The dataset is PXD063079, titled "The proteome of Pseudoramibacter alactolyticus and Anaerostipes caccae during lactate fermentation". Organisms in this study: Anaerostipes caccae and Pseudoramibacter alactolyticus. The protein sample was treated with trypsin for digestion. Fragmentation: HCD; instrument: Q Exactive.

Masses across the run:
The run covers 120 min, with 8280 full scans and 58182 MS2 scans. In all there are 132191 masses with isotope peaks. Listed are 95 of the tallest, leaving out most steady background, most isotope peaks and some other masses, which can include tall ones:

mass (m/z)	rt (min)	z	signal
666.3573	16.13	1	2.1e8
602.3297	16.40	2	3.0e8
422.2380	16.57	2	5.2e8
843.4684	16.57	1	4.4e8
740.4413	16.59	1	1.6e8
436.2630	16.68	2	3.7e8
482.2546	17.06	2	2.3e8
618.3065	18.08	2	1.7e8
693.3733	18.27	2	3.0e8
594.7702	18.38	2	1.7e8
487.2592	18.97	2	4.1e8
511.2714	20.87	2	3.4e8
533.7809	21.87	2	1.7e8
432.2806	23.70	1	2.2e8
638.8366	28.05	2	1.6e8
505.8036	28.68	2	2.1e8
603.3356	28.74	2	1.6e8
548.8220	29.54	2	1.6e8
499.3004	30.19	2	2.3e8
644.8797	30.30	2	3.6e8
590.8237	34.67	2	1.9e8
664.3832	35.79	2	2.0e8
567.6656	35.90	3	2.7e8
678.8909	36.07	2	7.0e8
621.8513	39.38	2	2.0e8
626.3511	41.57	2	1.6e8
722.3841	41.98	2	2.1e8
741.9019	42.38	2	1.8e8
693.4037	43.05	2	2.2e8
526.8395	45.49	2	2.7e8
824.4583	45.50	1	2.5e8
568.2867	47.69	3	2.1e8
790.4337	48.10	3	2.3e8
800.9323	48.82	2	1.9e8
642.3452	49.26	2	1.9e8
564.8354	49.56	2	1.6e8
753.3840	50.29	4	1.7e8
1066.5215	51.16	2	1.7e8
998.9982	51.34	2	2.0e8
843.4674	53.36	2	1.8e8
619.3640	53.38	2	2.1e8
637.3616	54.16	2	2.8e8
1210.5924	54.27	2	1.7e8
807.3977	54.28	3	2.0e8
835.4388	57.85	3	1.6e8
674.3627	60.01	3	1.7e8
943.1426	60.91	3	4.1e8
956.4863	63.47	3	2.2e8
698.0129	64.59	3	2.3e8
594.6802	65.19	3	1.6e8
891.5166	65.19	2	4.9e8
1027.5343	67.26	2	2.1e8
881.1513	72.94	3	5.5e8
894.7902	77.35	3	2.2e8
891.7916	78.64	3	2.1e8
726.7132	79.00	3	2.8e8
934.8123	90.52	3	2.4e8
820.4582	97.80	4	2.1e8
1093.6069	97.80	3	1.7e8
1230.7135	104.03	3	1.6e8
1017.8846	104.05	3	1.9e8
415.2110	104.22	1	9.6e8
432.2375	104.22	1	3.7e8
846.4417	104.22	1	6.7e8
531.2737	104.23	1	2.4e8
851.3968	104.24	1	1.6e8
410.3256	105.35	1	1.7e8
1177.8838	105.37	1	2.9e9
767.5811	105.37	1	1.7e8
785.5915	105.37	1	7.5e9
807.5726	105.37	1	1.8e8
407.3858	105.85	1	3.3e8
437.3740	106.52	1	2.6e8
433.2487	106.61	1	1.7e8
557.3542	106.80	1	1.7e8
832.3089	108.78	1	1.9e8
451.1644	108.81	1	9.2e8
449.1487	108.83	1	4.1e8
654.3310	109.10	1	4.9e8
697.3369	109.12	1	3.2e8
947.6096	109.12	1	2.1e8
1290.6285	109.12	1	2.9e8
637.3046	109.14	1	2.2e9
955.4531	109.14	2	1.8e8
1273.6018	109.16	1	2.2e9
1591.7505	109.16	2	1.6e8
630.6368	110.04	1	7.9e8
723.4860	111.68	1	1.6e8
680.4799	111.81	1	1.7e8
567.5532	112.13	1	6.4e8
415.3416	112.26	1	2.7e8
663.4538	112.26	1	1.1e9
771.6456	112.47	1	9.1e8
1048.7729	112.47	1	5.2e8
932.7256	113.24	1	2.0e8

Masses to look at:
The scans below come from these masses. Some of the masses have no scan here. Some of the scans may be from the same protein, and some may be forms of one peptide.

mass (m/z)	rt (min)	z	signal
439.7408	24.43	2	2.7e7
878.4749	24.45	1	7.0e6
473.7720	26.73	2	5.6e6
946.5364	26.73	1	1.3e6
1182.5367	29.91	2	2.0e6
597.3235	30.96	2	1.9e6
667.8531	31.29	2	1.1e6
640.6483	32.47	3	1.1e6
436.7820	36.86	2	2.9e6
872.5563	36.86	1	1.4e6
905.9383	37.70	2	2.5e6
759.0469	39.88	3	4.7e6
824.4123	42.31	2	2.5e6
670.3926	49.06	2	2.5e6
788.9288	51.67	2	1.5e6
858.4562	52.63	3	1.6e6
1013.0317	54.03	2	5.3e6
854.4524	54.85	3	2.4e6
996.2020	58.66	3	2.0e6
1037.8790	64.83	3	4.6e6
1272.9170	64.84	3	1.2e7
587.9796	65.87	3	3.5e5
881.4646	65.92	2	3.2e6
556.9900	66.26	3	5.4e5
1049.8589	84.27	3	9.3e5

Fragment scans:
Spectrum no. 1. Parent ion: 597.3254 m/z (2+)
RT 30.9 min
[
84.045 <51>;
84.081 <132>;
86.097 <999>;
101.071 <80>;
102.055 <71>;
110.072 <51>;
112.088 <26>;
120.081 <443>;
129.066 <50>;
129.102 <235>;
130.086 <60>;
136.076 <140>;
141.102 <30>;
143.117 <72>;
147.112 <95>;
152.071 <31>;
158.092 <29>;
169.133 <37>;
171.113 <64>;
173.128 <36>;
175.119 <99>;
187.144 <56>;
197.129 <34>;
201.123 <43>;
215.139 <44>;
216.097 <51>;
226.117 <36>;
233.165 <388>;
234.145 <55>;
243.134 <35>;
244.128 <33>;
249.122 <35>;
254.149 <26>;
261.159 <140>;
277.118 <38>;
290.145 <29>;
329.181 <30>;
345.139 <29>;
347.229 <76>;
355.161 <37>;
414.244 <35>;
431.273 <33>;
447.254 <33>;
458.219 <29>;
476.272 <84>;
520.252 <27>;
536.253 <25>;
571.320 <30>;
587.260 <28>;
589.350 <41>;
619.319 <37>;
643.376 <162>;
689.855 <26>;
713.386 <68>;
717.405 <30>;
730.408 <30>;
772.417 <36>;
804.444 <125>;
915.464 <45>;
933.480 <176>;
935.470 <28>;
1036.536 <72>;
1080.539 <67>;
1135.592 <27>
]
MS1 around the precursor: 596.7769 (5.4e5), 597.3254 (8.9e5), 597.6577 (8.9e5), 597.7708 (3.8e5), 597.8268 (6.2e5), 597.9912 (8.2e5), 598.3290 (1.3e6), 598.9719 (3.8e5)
Annotated peaks: 84.045 (immonium E-H2O) | 84.081 (immonium K-NH3) | 86.097 (immonium L/I) | 101.071 (immonium Q) | 102.055 (immonium E) | 120.081 (immonium F) | 129.102 (y1-H2O+) | 130.086 (y1-NH3+) | 147.112 (y1+) | 173.128 (LS-CO internal) | 201.123 (LS internal) | 215.139 (IE-CO internal) | 216.097 (SQ internal) | 233.165 (a2+) | 234.145 (y2+) | 243.134 (IE internal) | 249.122 (FE-CO internal) | 261.159 (b2+) | 277.118 (FE internal) | 329.181 (SQI internal) | 345.139 (ESQ internal) | 347.229 (y3+) | 476.272 (y4+) | 589.350 (y5+) | 717.405 (y6+) | 804.444 (y7+) | 915.464 (y8-H2O+) | 933.480 (y8+) | 1080.539 (y9+)
Leading candidate: LFESQIELSK, probability 0.99
From: Cell division protein ZapA (HMP0721_0579, E6MEZ6)

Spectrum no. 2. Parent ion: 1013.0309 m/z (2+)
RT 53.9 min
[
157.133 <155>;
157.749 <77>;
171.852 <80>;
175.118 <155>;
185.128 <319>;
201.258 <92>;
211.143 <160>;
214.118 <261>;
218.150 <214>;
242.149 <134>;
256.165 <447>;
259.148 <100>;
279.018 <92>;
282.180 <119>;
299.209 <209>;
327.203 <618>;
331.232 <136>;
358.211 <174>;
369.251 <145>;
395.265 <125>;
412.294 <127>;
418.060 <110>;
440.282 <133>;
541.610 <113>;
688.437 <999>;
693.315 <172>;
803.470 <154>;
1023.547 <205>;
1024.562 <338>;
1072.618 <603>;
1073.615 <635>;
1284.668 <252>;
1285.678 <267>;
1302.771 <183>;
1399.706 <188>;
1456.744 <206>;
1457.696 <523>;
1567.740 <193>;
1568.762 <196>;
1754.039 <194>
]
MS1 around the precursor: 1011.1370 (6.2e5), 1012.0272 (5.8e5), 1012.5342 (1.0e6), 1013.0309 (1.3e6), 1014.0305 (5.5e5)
Annotated peaks: 157.133 (a2+) | 185.128 (b2+) | 211.143 (PL internal) | 214.118 (AAA internal) | 218.150 (y2+) | 242.149 (LQ internal) | 256.165 (b3+) | 299.209 (a4+) | 327.203 (b4+) | 331.232 (y3+) | 358.211 (PLF internal) | 412.294 (a5+) | 440.282 (b5+) | 688.437 (y6+) | 803.470 (y7+) | 1023.547 (y9+) | 1284.668 (y12+) | 1285.678 (y12+ M+1) | 1567.740 (y15-NH3+)
Leading candidate: IAAALQGDGGFGYDPLFIAK as its M+1 isotope, probability 0.99
From: dITP/XTP pyrophosphatase (rdgB, E6MEU5)

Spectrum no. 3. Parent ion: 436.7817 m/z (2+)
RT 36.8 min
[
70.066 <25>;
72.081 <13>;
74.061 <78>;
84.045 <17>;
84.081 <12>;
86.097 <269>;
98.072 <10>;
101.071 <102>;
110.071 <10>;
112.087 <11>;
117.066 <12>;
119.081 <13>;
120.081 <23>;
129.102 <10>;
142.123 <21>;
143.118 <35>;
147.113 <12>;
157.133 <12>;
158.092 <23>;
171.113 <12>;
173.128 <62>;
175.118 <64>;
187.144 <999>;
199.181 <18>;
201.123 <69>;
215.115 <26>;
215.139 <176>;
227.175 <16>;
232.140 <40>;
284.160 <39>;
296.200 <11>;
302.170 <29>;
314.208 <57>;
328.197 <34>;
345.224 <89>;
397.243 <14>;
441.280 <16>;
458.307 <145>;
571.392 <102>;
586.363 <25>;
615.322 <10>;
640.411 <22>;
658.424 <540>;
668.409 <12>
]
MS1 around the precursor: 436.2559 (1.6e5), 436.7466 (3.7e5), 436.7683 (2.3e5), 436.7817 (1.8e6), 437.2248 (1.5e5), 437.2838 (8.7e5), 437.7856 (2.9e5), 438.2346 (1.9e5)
Annotated peaks: 74.061 (a1+) | 86.097 (immonium L/I) | 112.087 (immonium R-NH3) | 143.118 (LG-CO internal) | 158.092 (y1-NH3+) | 171.113 (LG internal) | 173.128 (LS-CO internal) | 175.118 (y1+) | 187.144 (a2+) | 199.181 (LL-CO internal) | 201.123 (LS internal) | 215.115 (y2-NH3+) | 215.139 (b2+) | 227.175 (LL internal) | 232.140 (y2+) | 284.160 (b3-H2O+) | 302.170 (b3+) | 314.208 (LSL internal) | 328.197 (y3-NH3+) | 345.224 (y3+) | 397.243 (b4-H2O+) | 441.280 (y4-NH3+) | 458.307 (y4+) | 571.392 (y5+) | 640.411 (y6-H2O+) | 658.424 (y6+)
Leading candidate: TLSLLLGR, probability 0.99
From: ATP synthase subunit alpha (atpA, E6MDW1)

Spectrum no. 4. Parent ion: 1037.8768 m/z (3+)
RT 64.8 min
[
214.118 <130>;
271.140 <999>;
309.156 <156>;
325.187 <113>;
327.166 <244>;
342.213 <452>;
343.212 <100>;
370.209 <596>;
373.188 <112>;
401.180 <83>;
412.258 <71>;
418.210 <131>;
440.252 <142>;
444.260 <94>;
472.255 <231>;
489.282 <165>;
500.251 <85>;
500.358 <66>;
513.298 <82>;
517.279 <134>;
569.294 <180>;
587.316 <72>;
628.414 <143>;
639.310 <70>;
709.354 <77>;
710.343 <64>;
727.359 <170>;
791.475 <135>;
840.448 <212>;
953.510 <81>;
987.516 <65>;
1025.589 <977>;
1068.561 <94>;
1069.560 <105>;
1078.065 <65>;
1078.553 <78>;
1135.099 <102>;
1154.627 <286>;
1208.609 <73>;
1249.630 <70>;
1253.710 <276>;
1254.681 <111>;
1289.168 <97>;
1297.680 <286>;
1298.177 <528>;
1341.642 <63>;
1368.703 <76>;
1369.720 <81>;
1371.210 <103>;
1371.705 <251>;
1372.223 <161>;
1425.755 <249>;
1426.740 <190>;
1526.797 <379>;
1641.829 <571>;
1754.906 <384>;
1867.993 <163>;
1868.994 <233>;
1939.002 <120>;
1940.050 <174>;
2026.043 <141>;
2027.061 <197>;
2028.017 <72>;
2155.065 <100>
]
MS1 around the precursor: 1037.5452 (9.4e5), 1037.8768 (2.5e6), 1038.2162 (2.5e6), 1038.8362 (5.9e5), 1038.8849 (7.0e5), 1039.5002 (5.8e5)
Annotated peaks: 214.118 (VN internal) | 271.140 (b3+) | 309.156 (PTQ-H2O internal) | 327.166 (PTQ internal) | 342.213 (a4+) | 370.209 (b4+) | 440.252 (PTQI internal) | 489.282 (a5+) | 500.251 (b5-NH3+) | 500.358 (y4+) | 513.298 (y8++) | 517.279 (b5+) | 569.294 (PTQIE internal) | 628.414 (y5+) | 791.475 (y6+) | 1025.589 (y8+) | 1069.560 (y19-NH3++) | 1078.065 (y19++) | 1154.627 (y9+) | 1253.710 (y10+) | 1289.168 (y23-NH3++) | 1297.680 (y23++) | 1298.177 (y23++ M+1) | 1368.703 (y11+) | 1371.210 (y24++) | 1371.705 (y24++ M+1) | 1425.755 (y12+) | 1526.797 (y13+) | 1641.829 (y14+) | 1754.906 (y15+) | 1867.993 (y16+) | 1868.994 (y16+ M+1) | 1939.002 (y17+) | 2026.043 (y18+) | 2027.061 (y18+ M+1) | 2155.065 (y19+)
Leading candidate: GVNVFPTQIESALLDTGDVEPHYQLIVR as its M+1 isotope, probability 0.75 or GVNVFPTQ[Deamidated]IESALLDTGDVEPHYQLIVR, probability 0.25
Deamidation and a 13C precursor both add about 1 Da.
From: Phenylacetate-coenzyme A ligase (HMP0721_2373, E6MK37)

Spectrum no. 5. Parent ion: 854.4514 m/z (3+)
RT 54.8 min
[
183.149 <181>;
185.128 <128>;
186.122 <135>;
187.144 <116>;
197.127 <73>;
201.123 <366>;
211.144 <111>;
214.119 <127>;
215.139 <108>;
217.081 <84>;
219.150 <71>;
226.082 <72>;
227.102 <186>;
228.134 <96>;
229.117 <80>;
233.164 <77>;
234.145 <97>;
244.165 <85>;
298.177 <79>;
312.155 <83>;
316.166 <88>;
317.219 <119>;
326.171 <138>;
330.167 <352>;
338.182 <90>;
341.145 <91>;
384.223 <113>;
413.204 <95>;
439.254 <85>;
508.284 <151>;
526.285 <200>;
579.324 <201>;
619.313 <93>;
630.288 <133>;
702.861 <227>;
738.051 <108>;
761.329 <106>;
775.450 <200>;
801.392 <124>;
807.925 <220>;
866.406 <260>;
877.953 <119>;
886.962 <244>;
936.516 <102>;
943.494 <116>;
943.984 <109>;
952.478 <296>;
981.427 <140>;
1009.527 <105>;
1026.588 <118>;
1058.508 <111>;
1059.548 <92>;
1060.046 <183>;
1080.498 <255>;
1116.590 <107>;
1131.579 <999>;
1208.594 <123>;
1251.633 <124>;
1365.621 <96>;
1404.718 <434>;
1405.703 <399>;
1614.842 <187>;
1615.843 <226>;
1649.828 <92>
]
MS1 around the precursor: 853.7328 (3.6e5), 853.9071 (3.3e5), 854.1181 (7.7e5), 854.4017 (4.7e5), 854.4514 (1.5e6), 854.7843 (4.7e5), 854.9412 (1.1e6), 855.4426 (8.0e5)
Annotated peaks: 201.123 (b2+) | 312.155 (b3-H2O+) | 330.167 (b3+) | 526.285 (b5-H2O+) | 702.861 (y12++) | 807.925 (y14++) | 866.406 (y7+) | 877.953 (y16-H2O++) | 886.962 (y16++) | 943.984 (y17-NH3++) | 952.478 (y17++) | 981.427 (y8+) | 1059.548 (y19++) | 1060.046 (y19++ M+1) | 1080.498 (y9+) | 1208.594 (y10+) | 1404.718 (y12+) | 1614.842 (y14+) | 1615.843 (y14+ M+1)
Leading candidate: SIELTIMGTPLPVKVDGNEDYIR as its M+1 isotope, probability 0.99
From: Cell division protein ZapA (HMP0721_0579, E6MEZ6)

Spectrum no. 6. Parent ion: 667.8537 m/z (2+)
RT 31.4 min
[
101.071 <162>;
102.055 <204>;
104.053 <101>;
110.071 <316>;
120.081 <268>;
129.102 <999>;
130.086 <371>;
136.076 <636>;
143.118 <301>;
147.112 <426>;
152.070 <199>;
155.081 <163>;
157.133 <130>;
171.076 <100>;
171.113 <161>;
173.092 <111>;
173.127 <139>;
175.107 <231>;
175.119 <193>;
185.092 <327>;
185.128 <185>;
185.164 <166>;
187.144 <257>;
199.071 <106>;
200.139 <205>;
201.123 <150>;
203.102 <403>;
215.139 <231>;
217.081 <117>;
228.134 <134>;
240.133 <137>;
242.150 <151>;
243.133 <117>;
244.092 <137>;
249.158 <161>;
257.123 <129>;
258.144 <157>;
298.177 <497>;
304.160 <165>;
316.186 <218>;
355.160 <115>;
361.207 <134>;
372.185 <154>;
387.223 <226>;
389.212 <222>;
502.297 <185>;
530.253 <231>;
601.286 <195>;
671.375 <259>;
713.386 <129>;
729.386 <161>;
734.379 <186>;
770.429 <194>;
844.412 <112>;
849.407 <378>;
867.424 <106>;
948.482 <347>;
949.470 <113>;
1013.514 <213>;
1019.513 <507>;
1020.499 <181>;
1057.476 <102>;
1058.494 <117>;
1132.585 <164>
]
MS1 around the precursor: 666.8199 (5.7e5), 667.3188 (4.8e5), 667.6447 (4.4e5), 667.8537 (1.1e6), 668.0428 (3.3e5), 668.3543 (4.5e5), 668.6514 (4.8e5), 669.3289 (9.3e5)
Annotated peaks: 101.071 (immonium Q) | 104.053 (immonium M) | 129.102 (y1-H2O+) | 130.086 (y1-NH3+) | 147.112 (y1+) | 175.107 (a2+) | 185.092 (b2-H2O+) | 203.102 (b2+) | 258.144 (y2-NH3+) | 298.177 (b3-H2O+) | 316.186 (b3+) | 372.185 (y3-NH3+) | 387.223 (b4+) | 389.212 (y3+) | 502.297 (y4+) | 734.379 (y6+) | 849.407 (y7+) | 948.482 (y8+) | 1019.513 (y9+)
Leading candidate: TTIAVDTMLNQK, probability 0.99
From: ATP synthase subunit alpha (atpA, E6MDW1)

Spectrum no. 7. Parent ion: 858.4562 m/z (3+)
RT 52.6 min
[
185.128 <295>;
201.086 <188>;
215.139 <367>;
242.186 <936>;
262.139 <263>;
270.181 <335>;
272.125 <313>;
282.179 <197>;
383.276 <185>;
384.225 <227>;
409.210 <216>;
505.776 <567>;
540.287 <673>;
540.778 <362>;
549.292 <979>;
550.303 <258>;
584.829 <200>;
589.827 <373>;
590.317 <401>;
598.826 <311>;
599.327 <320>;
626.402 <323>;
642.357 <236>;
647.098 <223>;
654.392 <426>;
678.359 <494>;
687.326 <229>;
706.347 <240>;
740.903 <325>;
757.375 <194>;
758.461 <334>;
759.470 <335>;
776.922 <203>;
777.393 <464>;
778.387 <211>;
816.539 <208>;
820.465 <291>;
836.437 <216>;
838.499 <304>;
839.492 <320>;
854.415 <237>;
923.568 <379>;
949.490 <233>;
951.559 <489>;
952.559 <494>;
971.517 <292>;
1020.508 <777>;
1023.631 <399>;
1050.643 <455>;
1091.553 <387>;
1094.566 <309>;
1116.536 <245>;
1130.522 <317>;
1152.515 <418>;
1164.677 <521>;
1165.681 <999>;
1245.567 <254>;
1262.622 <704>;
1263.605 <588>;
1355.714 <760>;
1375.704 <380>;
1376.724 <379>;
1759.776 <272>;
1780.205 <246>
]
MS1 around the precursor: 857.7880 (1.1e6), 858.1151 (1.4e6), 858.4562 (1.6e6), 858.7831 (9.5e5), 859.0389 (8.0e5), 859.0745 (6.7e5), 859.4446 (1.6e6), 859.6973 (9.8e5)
Annotated peaks: 262.139 (y2+) | 270.181 (VLG internal) | 383.276 (b3+) | 384.225 (VLGN internal) | 409.210 (y3+) | 505.776 (b8++) | 540.287 (b9-H2O++) | 540.778 (b9-NH3++) | 549.292 (b9++) | 589.827 (b10-H2O++) | 590.317 (b10-NH3++) | 598.826 (b10++) | 599.327 (b10++ M+1) | 740.903 (b13++) | 758.461 (b6+) | 759.470 (b6+ M+1) | 836.437 (y6+) | 1020.508 (y8+) | 1091.553 (y9+) | 1262.622 (y11+) | 1375.704 (y12+)
Leading candidate: RLIVFEHDSVLGNAPSWQLFDK as its M+2 isotope, probability 0.99
From: CRISPR-associated protein, Csd2 family (HMP0721_1579, E6MI46)

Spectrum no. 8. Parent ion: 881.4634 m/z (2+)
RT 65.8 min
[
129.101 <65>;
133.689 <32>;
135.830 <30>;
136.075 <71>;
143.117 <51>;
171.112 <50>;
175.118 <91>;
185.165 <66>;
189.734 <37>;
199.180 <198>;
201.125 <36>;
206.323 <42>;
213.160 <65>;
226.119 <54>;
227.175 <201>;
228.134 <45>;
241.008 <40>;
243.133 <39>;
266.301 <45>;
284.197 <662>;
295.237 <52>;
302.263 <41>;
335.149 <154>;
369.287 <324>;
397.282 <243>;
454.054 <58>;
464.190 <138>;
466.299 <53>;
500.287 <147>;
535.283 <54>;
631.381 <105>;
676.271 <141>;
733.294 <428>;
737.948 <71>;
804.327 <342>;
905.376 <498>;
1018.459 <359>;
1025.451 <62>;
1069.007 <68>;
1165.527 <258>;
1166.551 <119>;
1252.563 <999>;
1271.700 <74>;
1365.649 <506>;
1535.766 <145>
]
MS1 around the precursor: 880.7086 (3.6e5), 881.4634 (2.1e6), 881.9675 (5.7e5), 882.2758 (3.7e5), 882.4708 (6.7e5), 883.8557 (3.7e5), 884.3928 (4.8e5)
Annotated peaks: 143.117 (LG-CO internal) | 171.112 (LG internal) | 175.118 (y1+) | 199.180 (a2+) | 201.125 (IS internal) | 226.119 (AGP internal) | 227.175 (b2+) | 284.197 (b3+) | 335.149 (y2+) | 369.287 (a4+) | 397.282 (b4+) | 464.190 (y3+) | 676.271 (y5+) | 733.294 (y6+) | 804.327 (y7+) | 905.376 (y8+) | 1018.459 (y9+) | 1165.527 (y10+) | 1252.563 (y11+) | 1365.649 (y12+) | 1535.766 (y14+)
Leading candidate: LLGLISFLTAGPDEC[Carbamidomethyl]R, probability 0.99
From: Ribosome-binding ATPase YchF (ychF, E6MF12)

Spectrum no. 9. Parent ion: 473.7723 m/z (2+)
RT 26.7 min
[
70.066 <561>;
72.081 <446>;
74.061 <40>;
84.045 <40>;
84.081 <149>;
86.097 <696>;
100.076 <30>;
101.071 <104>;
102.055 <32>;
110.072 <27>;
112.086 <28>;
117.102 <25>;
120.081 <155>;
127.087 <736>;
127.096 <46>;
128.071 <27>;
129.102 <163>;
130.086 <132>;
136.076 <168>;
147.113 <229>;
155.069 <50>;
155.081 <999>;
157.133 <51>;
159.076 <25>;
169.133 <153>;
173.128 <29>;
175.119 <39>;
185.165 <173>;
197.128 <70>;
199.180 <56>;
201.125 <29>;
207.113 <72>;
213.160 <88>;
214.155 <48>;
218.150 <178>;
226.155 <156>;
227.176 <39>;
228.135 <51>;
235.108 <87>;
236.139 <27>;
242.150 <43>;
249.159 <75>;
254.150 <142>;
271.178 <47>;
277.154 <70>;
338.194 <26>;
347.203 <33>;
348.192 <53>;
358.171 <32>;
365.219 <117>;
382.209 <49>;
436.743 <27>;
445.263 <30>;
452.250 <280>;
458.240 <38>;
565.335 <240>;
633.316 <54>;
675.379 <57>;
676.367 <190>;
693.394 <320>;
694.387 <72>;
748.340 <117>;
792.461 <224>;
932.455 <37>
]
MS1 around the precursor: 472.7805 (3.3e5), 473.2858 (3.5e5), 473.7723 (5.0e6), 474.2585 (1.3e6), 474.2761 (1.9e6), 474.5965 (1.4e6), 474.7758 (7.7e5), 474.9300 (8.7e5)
Annotated peaks: 70.066 (immonium P) | 72.081 (immonium V) | 84.045 (immonium Q-NH3) | 84.081 (immonium K-NH3) | 86.097 (immonium L/I) | 101.071 (immonium Q) | 120.081 (immonium F) | 127.087 (a2+) | 129.102 (y1-H2O+) | 130.086 (y1-NH3+) | 147.113 (y1+) | 155.081 (b2+) | 169.133 (PV-CO internal) | 197.128 (PV internal) | 201.125 (y2-NH3+) | 207.113 (SF-CO internal) | 214.155 (QI-CO internal) | 218.150 (y2+) | 226.155 (a3+) | 228.135 (VQ internal) | 235.108 (SF internal) | 236.139 (b3-H2O+) | 242.150 (QI internal) | 254.150 (b3+) | 338.194 (y6-H2O++) | 347.203 (y6++) | 348.192 (y3-NH3+) | 365.219 (y3+) | 382.209 (b4+) | 436.743 (y8-NH3++) | 445.263 (y8++) | 452.250 (y4+) | 565.335 (y5+) | 675.379 (y6-H2O+) | 676.367 (y6-NH3+) | 693.394 (y6+) | 792.461 (y7+)
Leading candidate: GPVQISFAK, probability 0.99
From: CRISPR-associated protein, Csd2 family (HMP0721_1579, E6MI46)

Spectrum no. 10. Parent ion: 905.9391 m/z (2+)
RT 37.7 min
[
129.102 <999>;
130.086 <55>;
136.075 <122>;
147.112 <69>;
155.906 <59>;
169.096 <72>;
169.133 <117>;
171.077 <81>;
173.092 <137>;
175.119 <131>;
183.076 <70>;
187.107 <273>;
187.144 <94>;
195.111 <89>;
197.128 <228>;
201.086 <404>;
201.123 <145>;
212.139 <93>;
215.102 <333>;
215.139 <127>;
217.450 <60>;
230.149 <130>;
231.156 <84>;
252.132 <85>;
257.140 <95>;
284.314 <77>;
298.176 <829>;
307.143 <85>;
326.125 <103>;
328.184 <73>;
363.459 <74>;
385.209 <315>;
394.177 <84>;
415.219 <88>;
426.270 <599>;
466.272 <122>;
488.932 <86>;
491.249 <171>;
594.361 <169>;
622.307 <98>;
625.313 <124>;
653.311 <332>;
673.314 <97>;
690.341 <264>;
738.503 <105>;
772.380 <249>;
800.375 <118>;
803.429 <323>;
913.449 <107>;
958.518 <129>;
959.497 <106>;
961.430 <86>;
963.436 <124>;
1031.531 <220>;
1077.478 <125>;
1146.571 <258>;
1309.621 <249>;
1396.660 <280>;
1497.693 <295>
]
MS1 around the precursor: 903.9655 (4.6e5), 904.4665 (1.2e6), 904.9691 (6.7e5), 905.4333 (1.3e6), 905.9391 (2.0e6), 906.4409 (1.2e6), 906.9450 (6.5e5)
Annotated peaks: 129.102 (y1-H2O+) | 130.086 (y1-NH3+) | 136.075 (immonium Y) | 147.112 (y1+) | 173.092 (a2+) | 183.076 (b2-H2O+) | 201.086 (b2+) | 201.123 (y2-NH3+) | 415.219 (b4+) | 426.270 (LIQA internal) | 491.249 (y5+) | 673.314 (y7-NH3+) | 690.341 (y7+) | 803.429 (y8+) | 1031.531 (y10+) | 1146.571 (y11+) | 1309.621 (y12+) | 1396.660 (y13+) | 1497.693 (y14+)
Leading candidate: AEITSYDDLIQAGSEAK, probability 0.99
From: Ribosome-binding ATPase YchF (ychF, E6MF12)

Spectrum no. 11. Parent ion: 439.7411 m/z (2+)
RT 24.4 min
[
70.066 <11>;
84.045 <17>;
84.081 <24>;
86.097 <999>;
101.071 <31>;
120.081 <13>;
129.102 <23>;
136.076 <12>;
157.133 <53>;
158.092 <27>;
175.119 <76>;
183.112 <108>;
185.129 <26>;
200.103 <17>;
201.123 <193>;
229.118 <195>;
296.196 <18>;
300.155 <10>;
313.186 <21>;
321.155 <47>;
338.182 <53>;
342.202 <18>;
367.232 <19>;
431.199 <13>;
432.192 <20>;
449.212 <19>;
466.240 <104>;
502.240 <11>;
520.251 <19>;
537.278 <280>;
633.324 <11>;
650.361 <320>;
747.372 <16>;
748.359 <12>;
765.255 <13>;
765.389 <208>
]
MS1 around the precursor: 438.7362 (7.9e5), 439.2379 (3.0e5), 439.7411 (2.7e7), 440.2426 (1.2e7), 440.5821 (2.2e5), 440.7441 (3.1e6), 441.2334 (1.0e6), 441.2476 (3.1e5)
Annotated peaks: 84.045 (immonium Q-NH3) | 86.097 (immonium L/I) | 101.071 (immonium Q) | 136.076 (immonium Y) | 157.133 (LA-CO internal) | 158.092 (y1-NH3+) | 175.119 (y1+) | 185.129 (LA internal) | 200.103 (AQ internal) | 201.123 (a2+) | 229.118 (b2+) | 300.155 (DLA internal) | 313.186 (LAQ internal) | 321.155 (y2-NH3+) | 338.182 (y2+) | 342.202 (b3+) | 449.212 (y3-NH3+) | 466.240 (y3+) | 520.251 (y4-NH3+) | 537.278 (y4+) | 650.361 (y5+) | 747.372 (y6-H2O+) | 748.359 (y6-NH3+) | 765.389 (y6+)
Leading candidate: IDLAQYR, probability 0.99
From: ATP synthase subunit alpha (atpA, E6MDW1)

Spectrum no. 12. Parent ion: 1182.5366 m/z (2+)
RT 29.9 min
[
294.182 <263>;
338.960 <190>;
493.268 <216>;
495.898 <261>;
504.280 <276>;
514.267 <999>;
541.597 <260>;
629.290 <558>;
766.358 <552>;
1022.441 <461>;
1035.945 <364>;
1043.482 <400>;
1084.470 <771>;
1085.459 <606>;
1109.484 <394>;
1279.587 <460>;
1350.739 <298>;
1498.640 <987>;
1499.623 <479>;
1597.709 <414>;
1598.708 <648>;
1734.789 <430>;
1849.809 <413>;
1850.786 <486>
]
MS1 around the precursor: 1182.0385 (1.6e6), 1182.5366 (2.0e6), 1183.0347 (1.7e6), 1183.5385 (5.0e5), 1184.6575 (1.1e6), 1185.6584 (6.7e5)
Annotated peaks: nothing assigned
Leading candidate: unknown

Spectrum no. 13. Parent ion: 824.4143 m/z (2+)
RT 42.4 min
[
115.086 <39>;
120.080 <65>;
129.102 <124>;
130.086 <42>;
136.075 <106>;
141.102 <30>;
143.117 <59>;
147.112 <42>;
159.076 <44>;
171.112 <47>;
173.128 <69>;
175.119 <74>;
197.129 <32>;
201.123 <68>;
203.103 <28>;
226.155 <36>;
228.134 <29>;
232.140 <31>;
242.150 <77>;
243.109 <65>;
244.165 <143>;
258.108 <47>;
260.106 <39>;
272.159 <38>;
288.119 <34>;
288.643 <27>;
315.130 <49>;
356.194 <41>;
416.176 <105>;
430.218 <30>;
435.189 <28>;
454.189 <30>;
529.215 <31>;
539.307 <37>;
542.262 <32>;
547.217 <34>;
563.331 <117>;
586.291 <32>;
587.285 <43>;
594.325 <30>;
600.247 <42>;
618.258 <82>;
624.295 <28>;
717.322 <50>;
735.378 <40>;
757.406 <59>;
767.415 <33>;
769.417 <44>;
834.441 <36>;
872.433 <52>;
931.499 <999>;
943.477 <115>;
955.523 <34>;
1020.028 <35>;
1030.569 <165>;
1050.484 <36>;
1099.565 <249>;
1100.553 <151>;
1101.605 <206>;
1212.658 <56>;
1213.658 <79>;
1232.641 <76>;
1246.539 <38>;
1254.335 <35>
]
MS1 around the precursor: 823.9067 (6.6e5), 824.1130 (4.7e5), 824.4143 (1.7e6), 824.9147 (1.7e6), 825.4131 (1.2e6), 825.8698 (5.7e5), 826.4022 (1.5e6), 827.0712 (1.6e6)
Annotated peaks: 120.080 (immonium F) | 143.117 (AV-CO internal) | 159.076 (b2+) | 171.112 (AV internal) | 175.119 (y1+) | 197.129 (VP internal) | 232.140 (y2+) | 258.108 (EQ internal) | 260.106 (QM internal) | 288.119 (b3+) | 315.130 (GEQ internal) | 416.176 (b4+) | 547.217 (b5+) | 563.331 (y5+) | 587.285 (PVGDAF internal) | 600.247 (b6-H2O+) | 618.258 (b6+) | 717.322 (b7+) | 735.378 (y7+) | 834.441 (y8+) | 931.499 (y9+) | 1030.569 (y10+) | 1101.605 (y11+) | 1232.641 (y12+)
Leading candidate: TGEQMAVPVGDAFLGR, probability 0.99
From: ATP synthase subunit alpha (atpA, E6MDW1)

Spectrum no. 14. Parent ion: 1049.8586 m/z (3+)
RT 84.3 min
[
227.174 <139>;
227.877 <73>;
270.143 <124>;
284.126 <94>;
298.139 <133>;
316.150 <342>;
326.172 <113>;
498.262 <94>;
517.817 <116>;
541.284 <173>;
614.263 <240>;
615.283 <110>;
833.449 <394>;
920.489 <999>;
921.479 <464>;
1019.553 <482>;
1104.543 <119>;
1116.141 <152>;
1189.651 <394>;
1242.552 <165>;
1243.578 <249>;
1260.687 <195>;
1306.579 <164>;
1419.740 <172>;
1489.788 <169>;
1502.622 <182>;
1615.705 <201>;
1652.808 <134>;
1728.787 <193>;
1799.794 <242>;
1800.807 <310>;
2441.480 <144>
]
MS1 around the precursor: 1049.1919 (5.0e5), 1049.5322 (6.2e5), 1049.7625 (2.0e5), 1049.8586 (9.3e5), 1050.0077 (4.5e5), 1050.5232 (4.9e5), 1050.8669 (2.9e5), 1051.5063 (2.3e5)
Annotated peaks: 298.139 (b3-H2O+) | 316.150 (b3+) | 498.262 (b5-H2O+) | 541.284 (y5+) | 1306.579 (y11+)
Leading candidate: VTDLSEADVALLWEALINM[Oxidation]FELDHSAAR as its M+2 isotope, probability 0.60 or something else, probability 0.40
From: CRISPR-associated protein, Csd2 family (HMP0721_1579, E6MI46), if the peptide is right

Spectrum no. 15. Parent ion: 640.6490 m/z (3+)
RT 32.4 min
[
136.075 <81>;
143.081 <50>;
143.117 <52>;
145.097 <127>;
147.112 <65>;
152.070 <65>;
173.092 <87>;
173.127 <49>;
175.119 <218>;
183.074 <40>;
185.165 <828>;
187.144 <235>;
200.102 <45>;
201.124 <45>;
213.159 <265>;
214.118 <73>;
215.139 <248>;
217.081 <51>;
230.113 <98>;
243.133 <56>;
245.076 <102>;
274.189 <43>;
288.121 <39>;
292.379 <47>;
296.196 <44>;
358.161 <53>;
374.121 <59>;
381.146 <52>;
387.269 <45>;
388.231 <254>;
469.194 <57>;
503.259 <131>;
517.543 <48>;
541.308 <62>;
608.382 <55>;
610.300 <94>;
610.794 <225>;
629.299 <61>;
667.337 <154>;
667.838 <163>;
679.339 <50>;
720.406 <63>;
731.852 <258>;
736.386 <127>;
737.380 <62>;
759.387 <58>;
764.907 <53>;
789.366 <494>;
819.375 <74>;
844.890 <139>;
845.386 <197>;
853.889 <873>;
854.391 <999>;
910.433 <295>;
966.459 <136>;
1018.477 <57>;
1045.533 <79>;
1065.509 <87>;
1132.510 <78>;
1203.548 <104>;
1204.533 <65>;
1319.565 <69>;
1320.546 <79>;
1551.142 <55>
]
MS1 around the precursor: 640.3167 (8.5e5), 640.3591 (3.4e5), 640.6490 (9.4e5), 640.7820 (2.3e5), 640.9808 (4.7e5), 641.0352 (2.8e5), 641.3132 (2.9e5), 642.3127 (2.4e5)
Annotated peaks: 175.119 (y1+) | 185.165 (a2+) | 213.159 (b2+) | 214.118 (NV internal) | 215.139 (LE-CO internal) | 217.081 (ED-CO internal) | 243.133 (LE internal) | 245.076 (ED internal) | 274.189 (y2+) | 358.161 (LED internal) | 374.121 (EDE internal) | 388.231 (y3+) | 503.259 (y4+) | 610.794 (y10++) | 667.337 (y11++) | 667.838 (y11++ M+1) | 731.852 (y12++) | 789.366 (y13++) | 844.890 (y14-H2O++) | 845.386 (y14-NH3++) | 853.889 (y14++) | 854.391 (y14++ M+1) | 910.433 (y15++) | 1018.477 (y8-NH3+) | 1132.510 (y9-NH3+) | 1203.548 (y10-NH3+)
Leading candidate: VLEDEIANFNRDDNVR as its M+1 isotope, probability 0.99
From: ATP synthase subunit alpha (atpA, E6MDW1)

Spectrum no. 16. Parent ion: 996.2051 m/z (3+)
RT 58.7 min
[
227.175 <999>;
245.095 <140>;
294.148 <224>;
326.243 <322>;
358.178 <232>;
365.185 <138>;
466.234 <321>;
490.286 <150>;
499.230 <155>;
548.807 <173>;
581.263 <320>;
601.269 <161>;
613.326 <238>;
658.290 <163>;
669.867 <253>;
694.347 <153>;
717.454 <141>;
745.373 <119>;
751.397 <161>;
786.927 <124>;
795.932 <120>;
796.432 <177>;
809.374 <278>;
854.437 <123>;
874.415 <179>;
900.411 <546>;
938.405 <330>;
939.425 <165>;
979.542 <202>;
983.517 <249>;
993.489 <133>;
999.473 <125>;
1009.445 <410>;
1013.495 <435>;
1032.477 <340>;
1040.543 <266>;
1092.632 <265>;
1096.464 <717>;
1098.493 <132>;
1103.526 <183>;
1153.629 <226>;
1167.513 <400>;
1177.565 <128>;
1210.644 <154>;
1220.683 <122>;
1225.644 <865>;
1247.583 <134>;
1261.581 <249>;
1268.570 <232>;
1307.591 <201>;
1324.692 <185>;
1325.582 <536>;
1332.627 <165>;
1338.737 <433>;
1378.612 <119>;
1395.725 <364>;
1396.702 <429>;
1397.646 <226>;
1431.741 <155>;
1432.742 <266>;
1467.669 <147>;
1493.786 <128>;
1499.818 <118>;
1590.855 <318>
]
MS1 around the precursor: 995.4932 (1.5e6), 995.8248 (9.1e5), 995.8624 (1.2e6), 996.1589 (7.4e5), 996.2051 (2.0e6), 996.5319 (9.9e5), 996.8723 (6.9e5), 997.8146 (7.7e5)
Annotated peaks: 227.175 (b2+) | 326.243 (b3+) | 490.286 (y4+) | 499.230 (PSWQ internal) | 717.454 (y6+) | 786.927 (y13-H2O++) | 795.932 (y13++) | 796.432 (y13++ M+1) | 854.437 (b7+) | 979.542 (y8+) | 1040.543 (b9+) | 1092.632 (y9+) | 1153.629 (b10+) | 1210.644 (b11+) | 1220.683 (y10+) | 1324.692 (b12+) | 1395.725 (b13+) | 1493.786 (y12+) | 1590.855 (y13+)
Leading candidate: LIVFEHDSVLGNAPSWQLFDKVTIEK as its M+1 isotope, probability 0.90
From: CRISPR-associated protein, Csd2 family (HMP0721_1579, E6MI46)

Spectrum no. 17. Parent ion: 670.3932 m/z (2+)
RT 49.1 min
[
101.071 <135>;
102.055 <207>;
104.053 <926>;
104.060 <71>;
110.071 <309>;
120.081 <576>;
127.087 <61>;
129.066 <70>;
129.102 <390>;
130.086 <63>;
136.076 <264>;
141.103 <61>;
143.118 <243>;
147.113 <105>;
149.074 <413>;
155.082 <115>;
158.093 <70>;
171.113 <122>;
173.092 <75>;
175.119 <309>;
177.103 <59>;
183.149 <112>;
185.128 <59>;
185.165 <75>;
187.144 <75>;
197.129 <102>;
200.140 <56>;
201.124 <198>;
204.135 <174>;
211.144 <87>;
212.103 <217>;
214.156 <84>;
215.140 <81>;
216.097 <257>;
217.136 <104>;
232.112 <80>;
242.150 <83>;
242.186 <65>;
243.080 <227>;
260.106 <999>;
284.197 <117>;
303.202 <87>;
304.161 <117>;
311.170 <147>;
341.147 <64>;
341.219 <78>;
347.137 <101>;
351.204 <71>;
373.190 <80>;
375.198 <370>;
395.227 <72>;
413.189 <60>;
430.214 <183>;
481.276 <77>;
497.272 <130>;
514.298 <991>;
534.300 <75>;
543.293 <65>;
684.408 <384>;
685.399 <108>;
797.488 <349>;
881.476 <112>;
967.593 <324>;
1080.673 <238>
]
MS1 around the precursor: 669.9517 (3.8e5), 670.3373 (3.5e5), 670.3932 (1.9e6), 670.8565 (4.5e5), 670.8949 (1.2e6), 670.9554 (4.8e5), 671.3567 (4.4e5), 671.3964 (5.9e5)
Annotated peaks: 101.071 (immonium Q) | 104.053 (immonium M) | 129.102 (y1-H2O+) | 130.086 (y1-NH3+) | 143.118 (IG-CO internal) | 147.113 (y1+) | 171.113 (IG internal) | 183.149 (LP-CO internal) | 204.135 (y2+) | 211.144 (LP internal) | 212.103 (PN internal) | 214.156 (QI-CO internal) | 232.112 (a2+) | 242.150 (QI internal) | 243.080 (b2-NH3+) | 260.106 (b2+) | 284.197 (IGI internal) | 303.202 (y3+) | 311.170 (PNV internal) | 341.219 (GIIG internal) | 373.190 (b3+) | 413.189 (b4-NH3+) | 430.214 (b4+) | 497.272 (y5-NH3+) | 514.298 (y5+) | 543.293 (b5+) | 684.408 (y7+) | 797.488 (y8+) | 967.593 (y10+) | 1080.673 (y11+)
Leading candidate: MQIGIIGLPNVGK, probability 0.99
From: Ribosome-binding ATPase YchF (ychF, E6MF12)

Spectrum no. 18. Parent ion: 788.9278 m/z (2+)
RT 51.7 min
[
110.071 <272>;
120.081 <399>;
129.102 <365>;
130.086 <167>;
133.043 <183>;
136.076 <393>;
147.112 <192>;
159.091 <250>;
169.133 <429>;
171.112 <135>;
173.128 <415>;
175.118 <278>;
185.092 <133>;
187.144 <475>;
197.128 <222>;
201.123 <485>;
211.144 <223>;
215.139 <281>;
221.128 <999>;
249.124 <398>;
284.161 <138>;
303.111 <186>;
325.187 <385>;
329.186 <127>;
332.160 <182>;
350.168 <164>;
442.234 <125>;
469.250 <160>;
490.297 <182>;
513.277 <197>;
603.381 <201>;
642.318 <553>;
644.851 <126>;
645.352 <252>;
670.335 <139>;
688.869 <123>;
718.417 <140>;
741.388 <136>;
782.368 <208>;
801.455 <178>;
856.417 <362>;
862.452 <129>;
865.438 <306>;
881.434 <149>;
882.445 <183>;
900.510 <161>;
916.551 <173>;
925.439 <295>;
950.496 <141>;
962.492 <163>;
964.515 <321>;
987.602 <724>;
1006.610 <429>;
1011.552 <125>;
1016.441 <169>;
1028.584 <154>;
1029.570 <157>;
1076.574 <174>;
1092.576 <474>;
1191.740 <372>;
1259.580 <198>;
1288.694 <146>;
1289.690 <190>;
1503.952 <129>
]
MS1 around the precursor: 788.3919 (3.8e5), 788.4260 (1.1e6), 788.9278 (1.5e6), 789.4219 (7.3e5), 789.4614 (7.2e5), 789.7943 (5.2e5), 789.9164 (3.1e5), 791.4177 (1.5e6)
Annotated peaks: 173.128 (a2+) | 175.118 (y1+) | 201.123 (b2+) | 490.297 (y4+) | 603.381 (y5+) | 644.851 (y11++) | 645.352 (y11++ M+1) | 718.417 (y6+) | 865.438 (y7+) | 900.510 (y8-CH4SO+) | 964.515 (y8+) | 1092.576 (y9+) | 1288.694 (y11+) | 1289.690 (y11+ M+1)
Leading candidate: SLSPVQVM[Oxidation]DLTITR as its M+1 isotope, probability 0.99
From: CRISPR-associated protein, Csd2 family (HMP0721_1579, E6MI46)

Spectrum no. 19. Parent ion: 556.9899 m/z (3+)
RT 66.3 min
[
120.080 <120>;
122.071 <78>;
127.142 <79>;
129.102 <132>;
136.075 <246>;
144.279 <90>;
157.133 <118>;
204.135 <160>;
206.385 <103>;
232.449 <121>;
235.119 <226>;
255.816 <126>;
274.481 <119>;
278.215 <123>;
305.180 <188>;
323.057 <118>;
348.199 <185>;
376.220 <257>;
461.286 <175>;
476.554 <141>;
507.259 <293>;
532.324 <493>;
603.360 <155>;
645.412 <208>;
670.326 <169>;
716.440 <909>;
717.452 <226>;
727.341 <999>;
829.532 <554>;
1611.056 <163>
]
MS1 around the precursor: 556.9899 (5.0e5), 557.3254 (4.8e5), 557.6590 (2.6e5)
Annotated peaks: 129.102 (y1-H2O+) | 136.075 (immonium Y) | 157.133 (a2+) | 204.135 (y2+) | 235.119 (PH internal) | 305.180 (y3+) | 376.220 (y4+) | 461.286 (LPHI internal) | 507.259 (y5+) | 532.324 (b5+) | 645.412 (b6+) | 670.326 (y6+) | 716.440 (b7+) | 727.341 (y7+) | 829.532 (b8+)
Leading candidate: ALPHIIALIGYMATGK, probability 0.99
From: Shikimate kinase (aroK, E6MKB1)

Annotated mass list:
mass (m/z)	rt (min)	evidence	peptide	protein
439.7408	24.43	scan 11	IDLAQYR	atpA
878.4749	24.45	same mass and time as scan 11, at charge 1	IDLAQYR	atpA
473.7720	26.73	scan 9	GPVQISFAK	CRISPR-associated protein, Csd2 family (E6MI46)
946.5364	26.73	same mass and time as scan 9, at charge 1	GPVQISFAK	CRISPR-associated protein, Csd2 family (E6MI46)
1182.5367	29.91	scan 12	not assigned	-
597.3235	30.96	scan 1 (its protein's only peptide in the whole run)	LFESQIELSK	Cell division protein ZapA (E6MEZ6) (rests on one peptide)
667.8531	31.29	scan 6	TTIAVDTMLNQK	atpA
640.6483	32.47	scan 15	VLEDEIANFNRDDNVR as its M+1 isotope	atpA
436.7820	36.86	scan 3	TLSLLLGR	atpA
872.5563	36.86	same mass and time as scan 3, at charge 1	TLSLLLGR	atpA
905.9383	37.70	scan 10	AEITSYDDLIQAGSEAK	ychF
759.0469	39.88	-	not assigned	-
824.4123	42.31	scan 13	TGEQMAVPVGDAFLGR	atpA
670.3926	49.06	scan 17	MQIGIIGLPNVGK	ychF
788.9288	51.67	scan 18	SLSPVQVM[Oxidation]DLTITR as its M+1 isotope	CRISPR-associated protein, Csd2 family (E6MI46)
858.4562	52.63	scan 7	RLIVFEHDSVLGNAPSWQLFDK as its M+2 isotope	CRISPR-associated protein, Csd2 family (E6MI46)
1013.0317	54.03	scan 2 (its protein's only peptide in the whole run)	IAAALQGDGGFGYDPLFIAK as its M+1 isotope	rdgB (rests on one peptide)
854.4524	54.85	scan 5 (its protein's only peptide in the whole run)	SIELTIMGTPLPVKVDGNEDYIR as its M+1 isotope	Cell division protein ZapA (E6MEZ6) (rests on one peptide)
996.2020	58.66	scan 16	LIVFEHDSVLGNAPSWQLFDKVTIEK as its M+1 isotope	CRISPR-associated protein, Csd2 family (E6MI46)
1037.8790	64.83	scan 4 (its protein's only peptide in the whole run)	GVNVFPTQIESALLDTGDVEPHYQLIVR as its M+1 isotope (uncertain)	Phenylacetate-coenzyme A ligase (E6MK37) (rests on one peptide)
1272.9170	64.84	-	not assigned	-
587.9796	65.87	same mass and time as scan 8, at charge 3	LLGLISFLTAGPDEC[Carbamidomethyl]R	ychF
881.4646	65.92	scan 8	LLGLISFLTAGPDEC[Carbamidomethyl]R	ychF
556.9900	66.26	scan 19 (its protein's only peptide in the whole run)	ALPHIIALIGYMATGK	aroK (rests on one peptide)
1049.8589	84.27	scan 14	VTDLSEADVALLWEALINM[Oxidation]FELDHSAAR as its M+2 isotope (uncertain)	CRISPR-associated protein, Csd2 family (E6MI46), if the peptide is right

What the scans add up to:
- Scans 1 and 5: 2 peptides of Cell division protein ZapA (HMP0721_0579, E6MEZ6). These scans cover residues 7-29 and 157-166 of its 172 residues.
- Scans 3, 6, 11, 13 and 15: 5 peptides of ATP synthase subunit alpha (atpA, E6MDW1). These scans cover residues 9-24, 89-104, 174-185, 270-277 and 382-388 of its 499 residues.
- Scans 7, 9, 16 and 18: 4 peptides of CRISPR-associated protein, Csd2 family (HMP0721_1579, E6MI46). These scans cover residues 134-156 and 232-258 of its 287 residues. Scan 14 may belong here too.
- Scans 8, 10 and 17: 3 peptides of Ribosome-binding ATPase YchF (ychF, E6MF12). These scans cover residues 1-13, 272-287 and 315-331 of its 359 residues.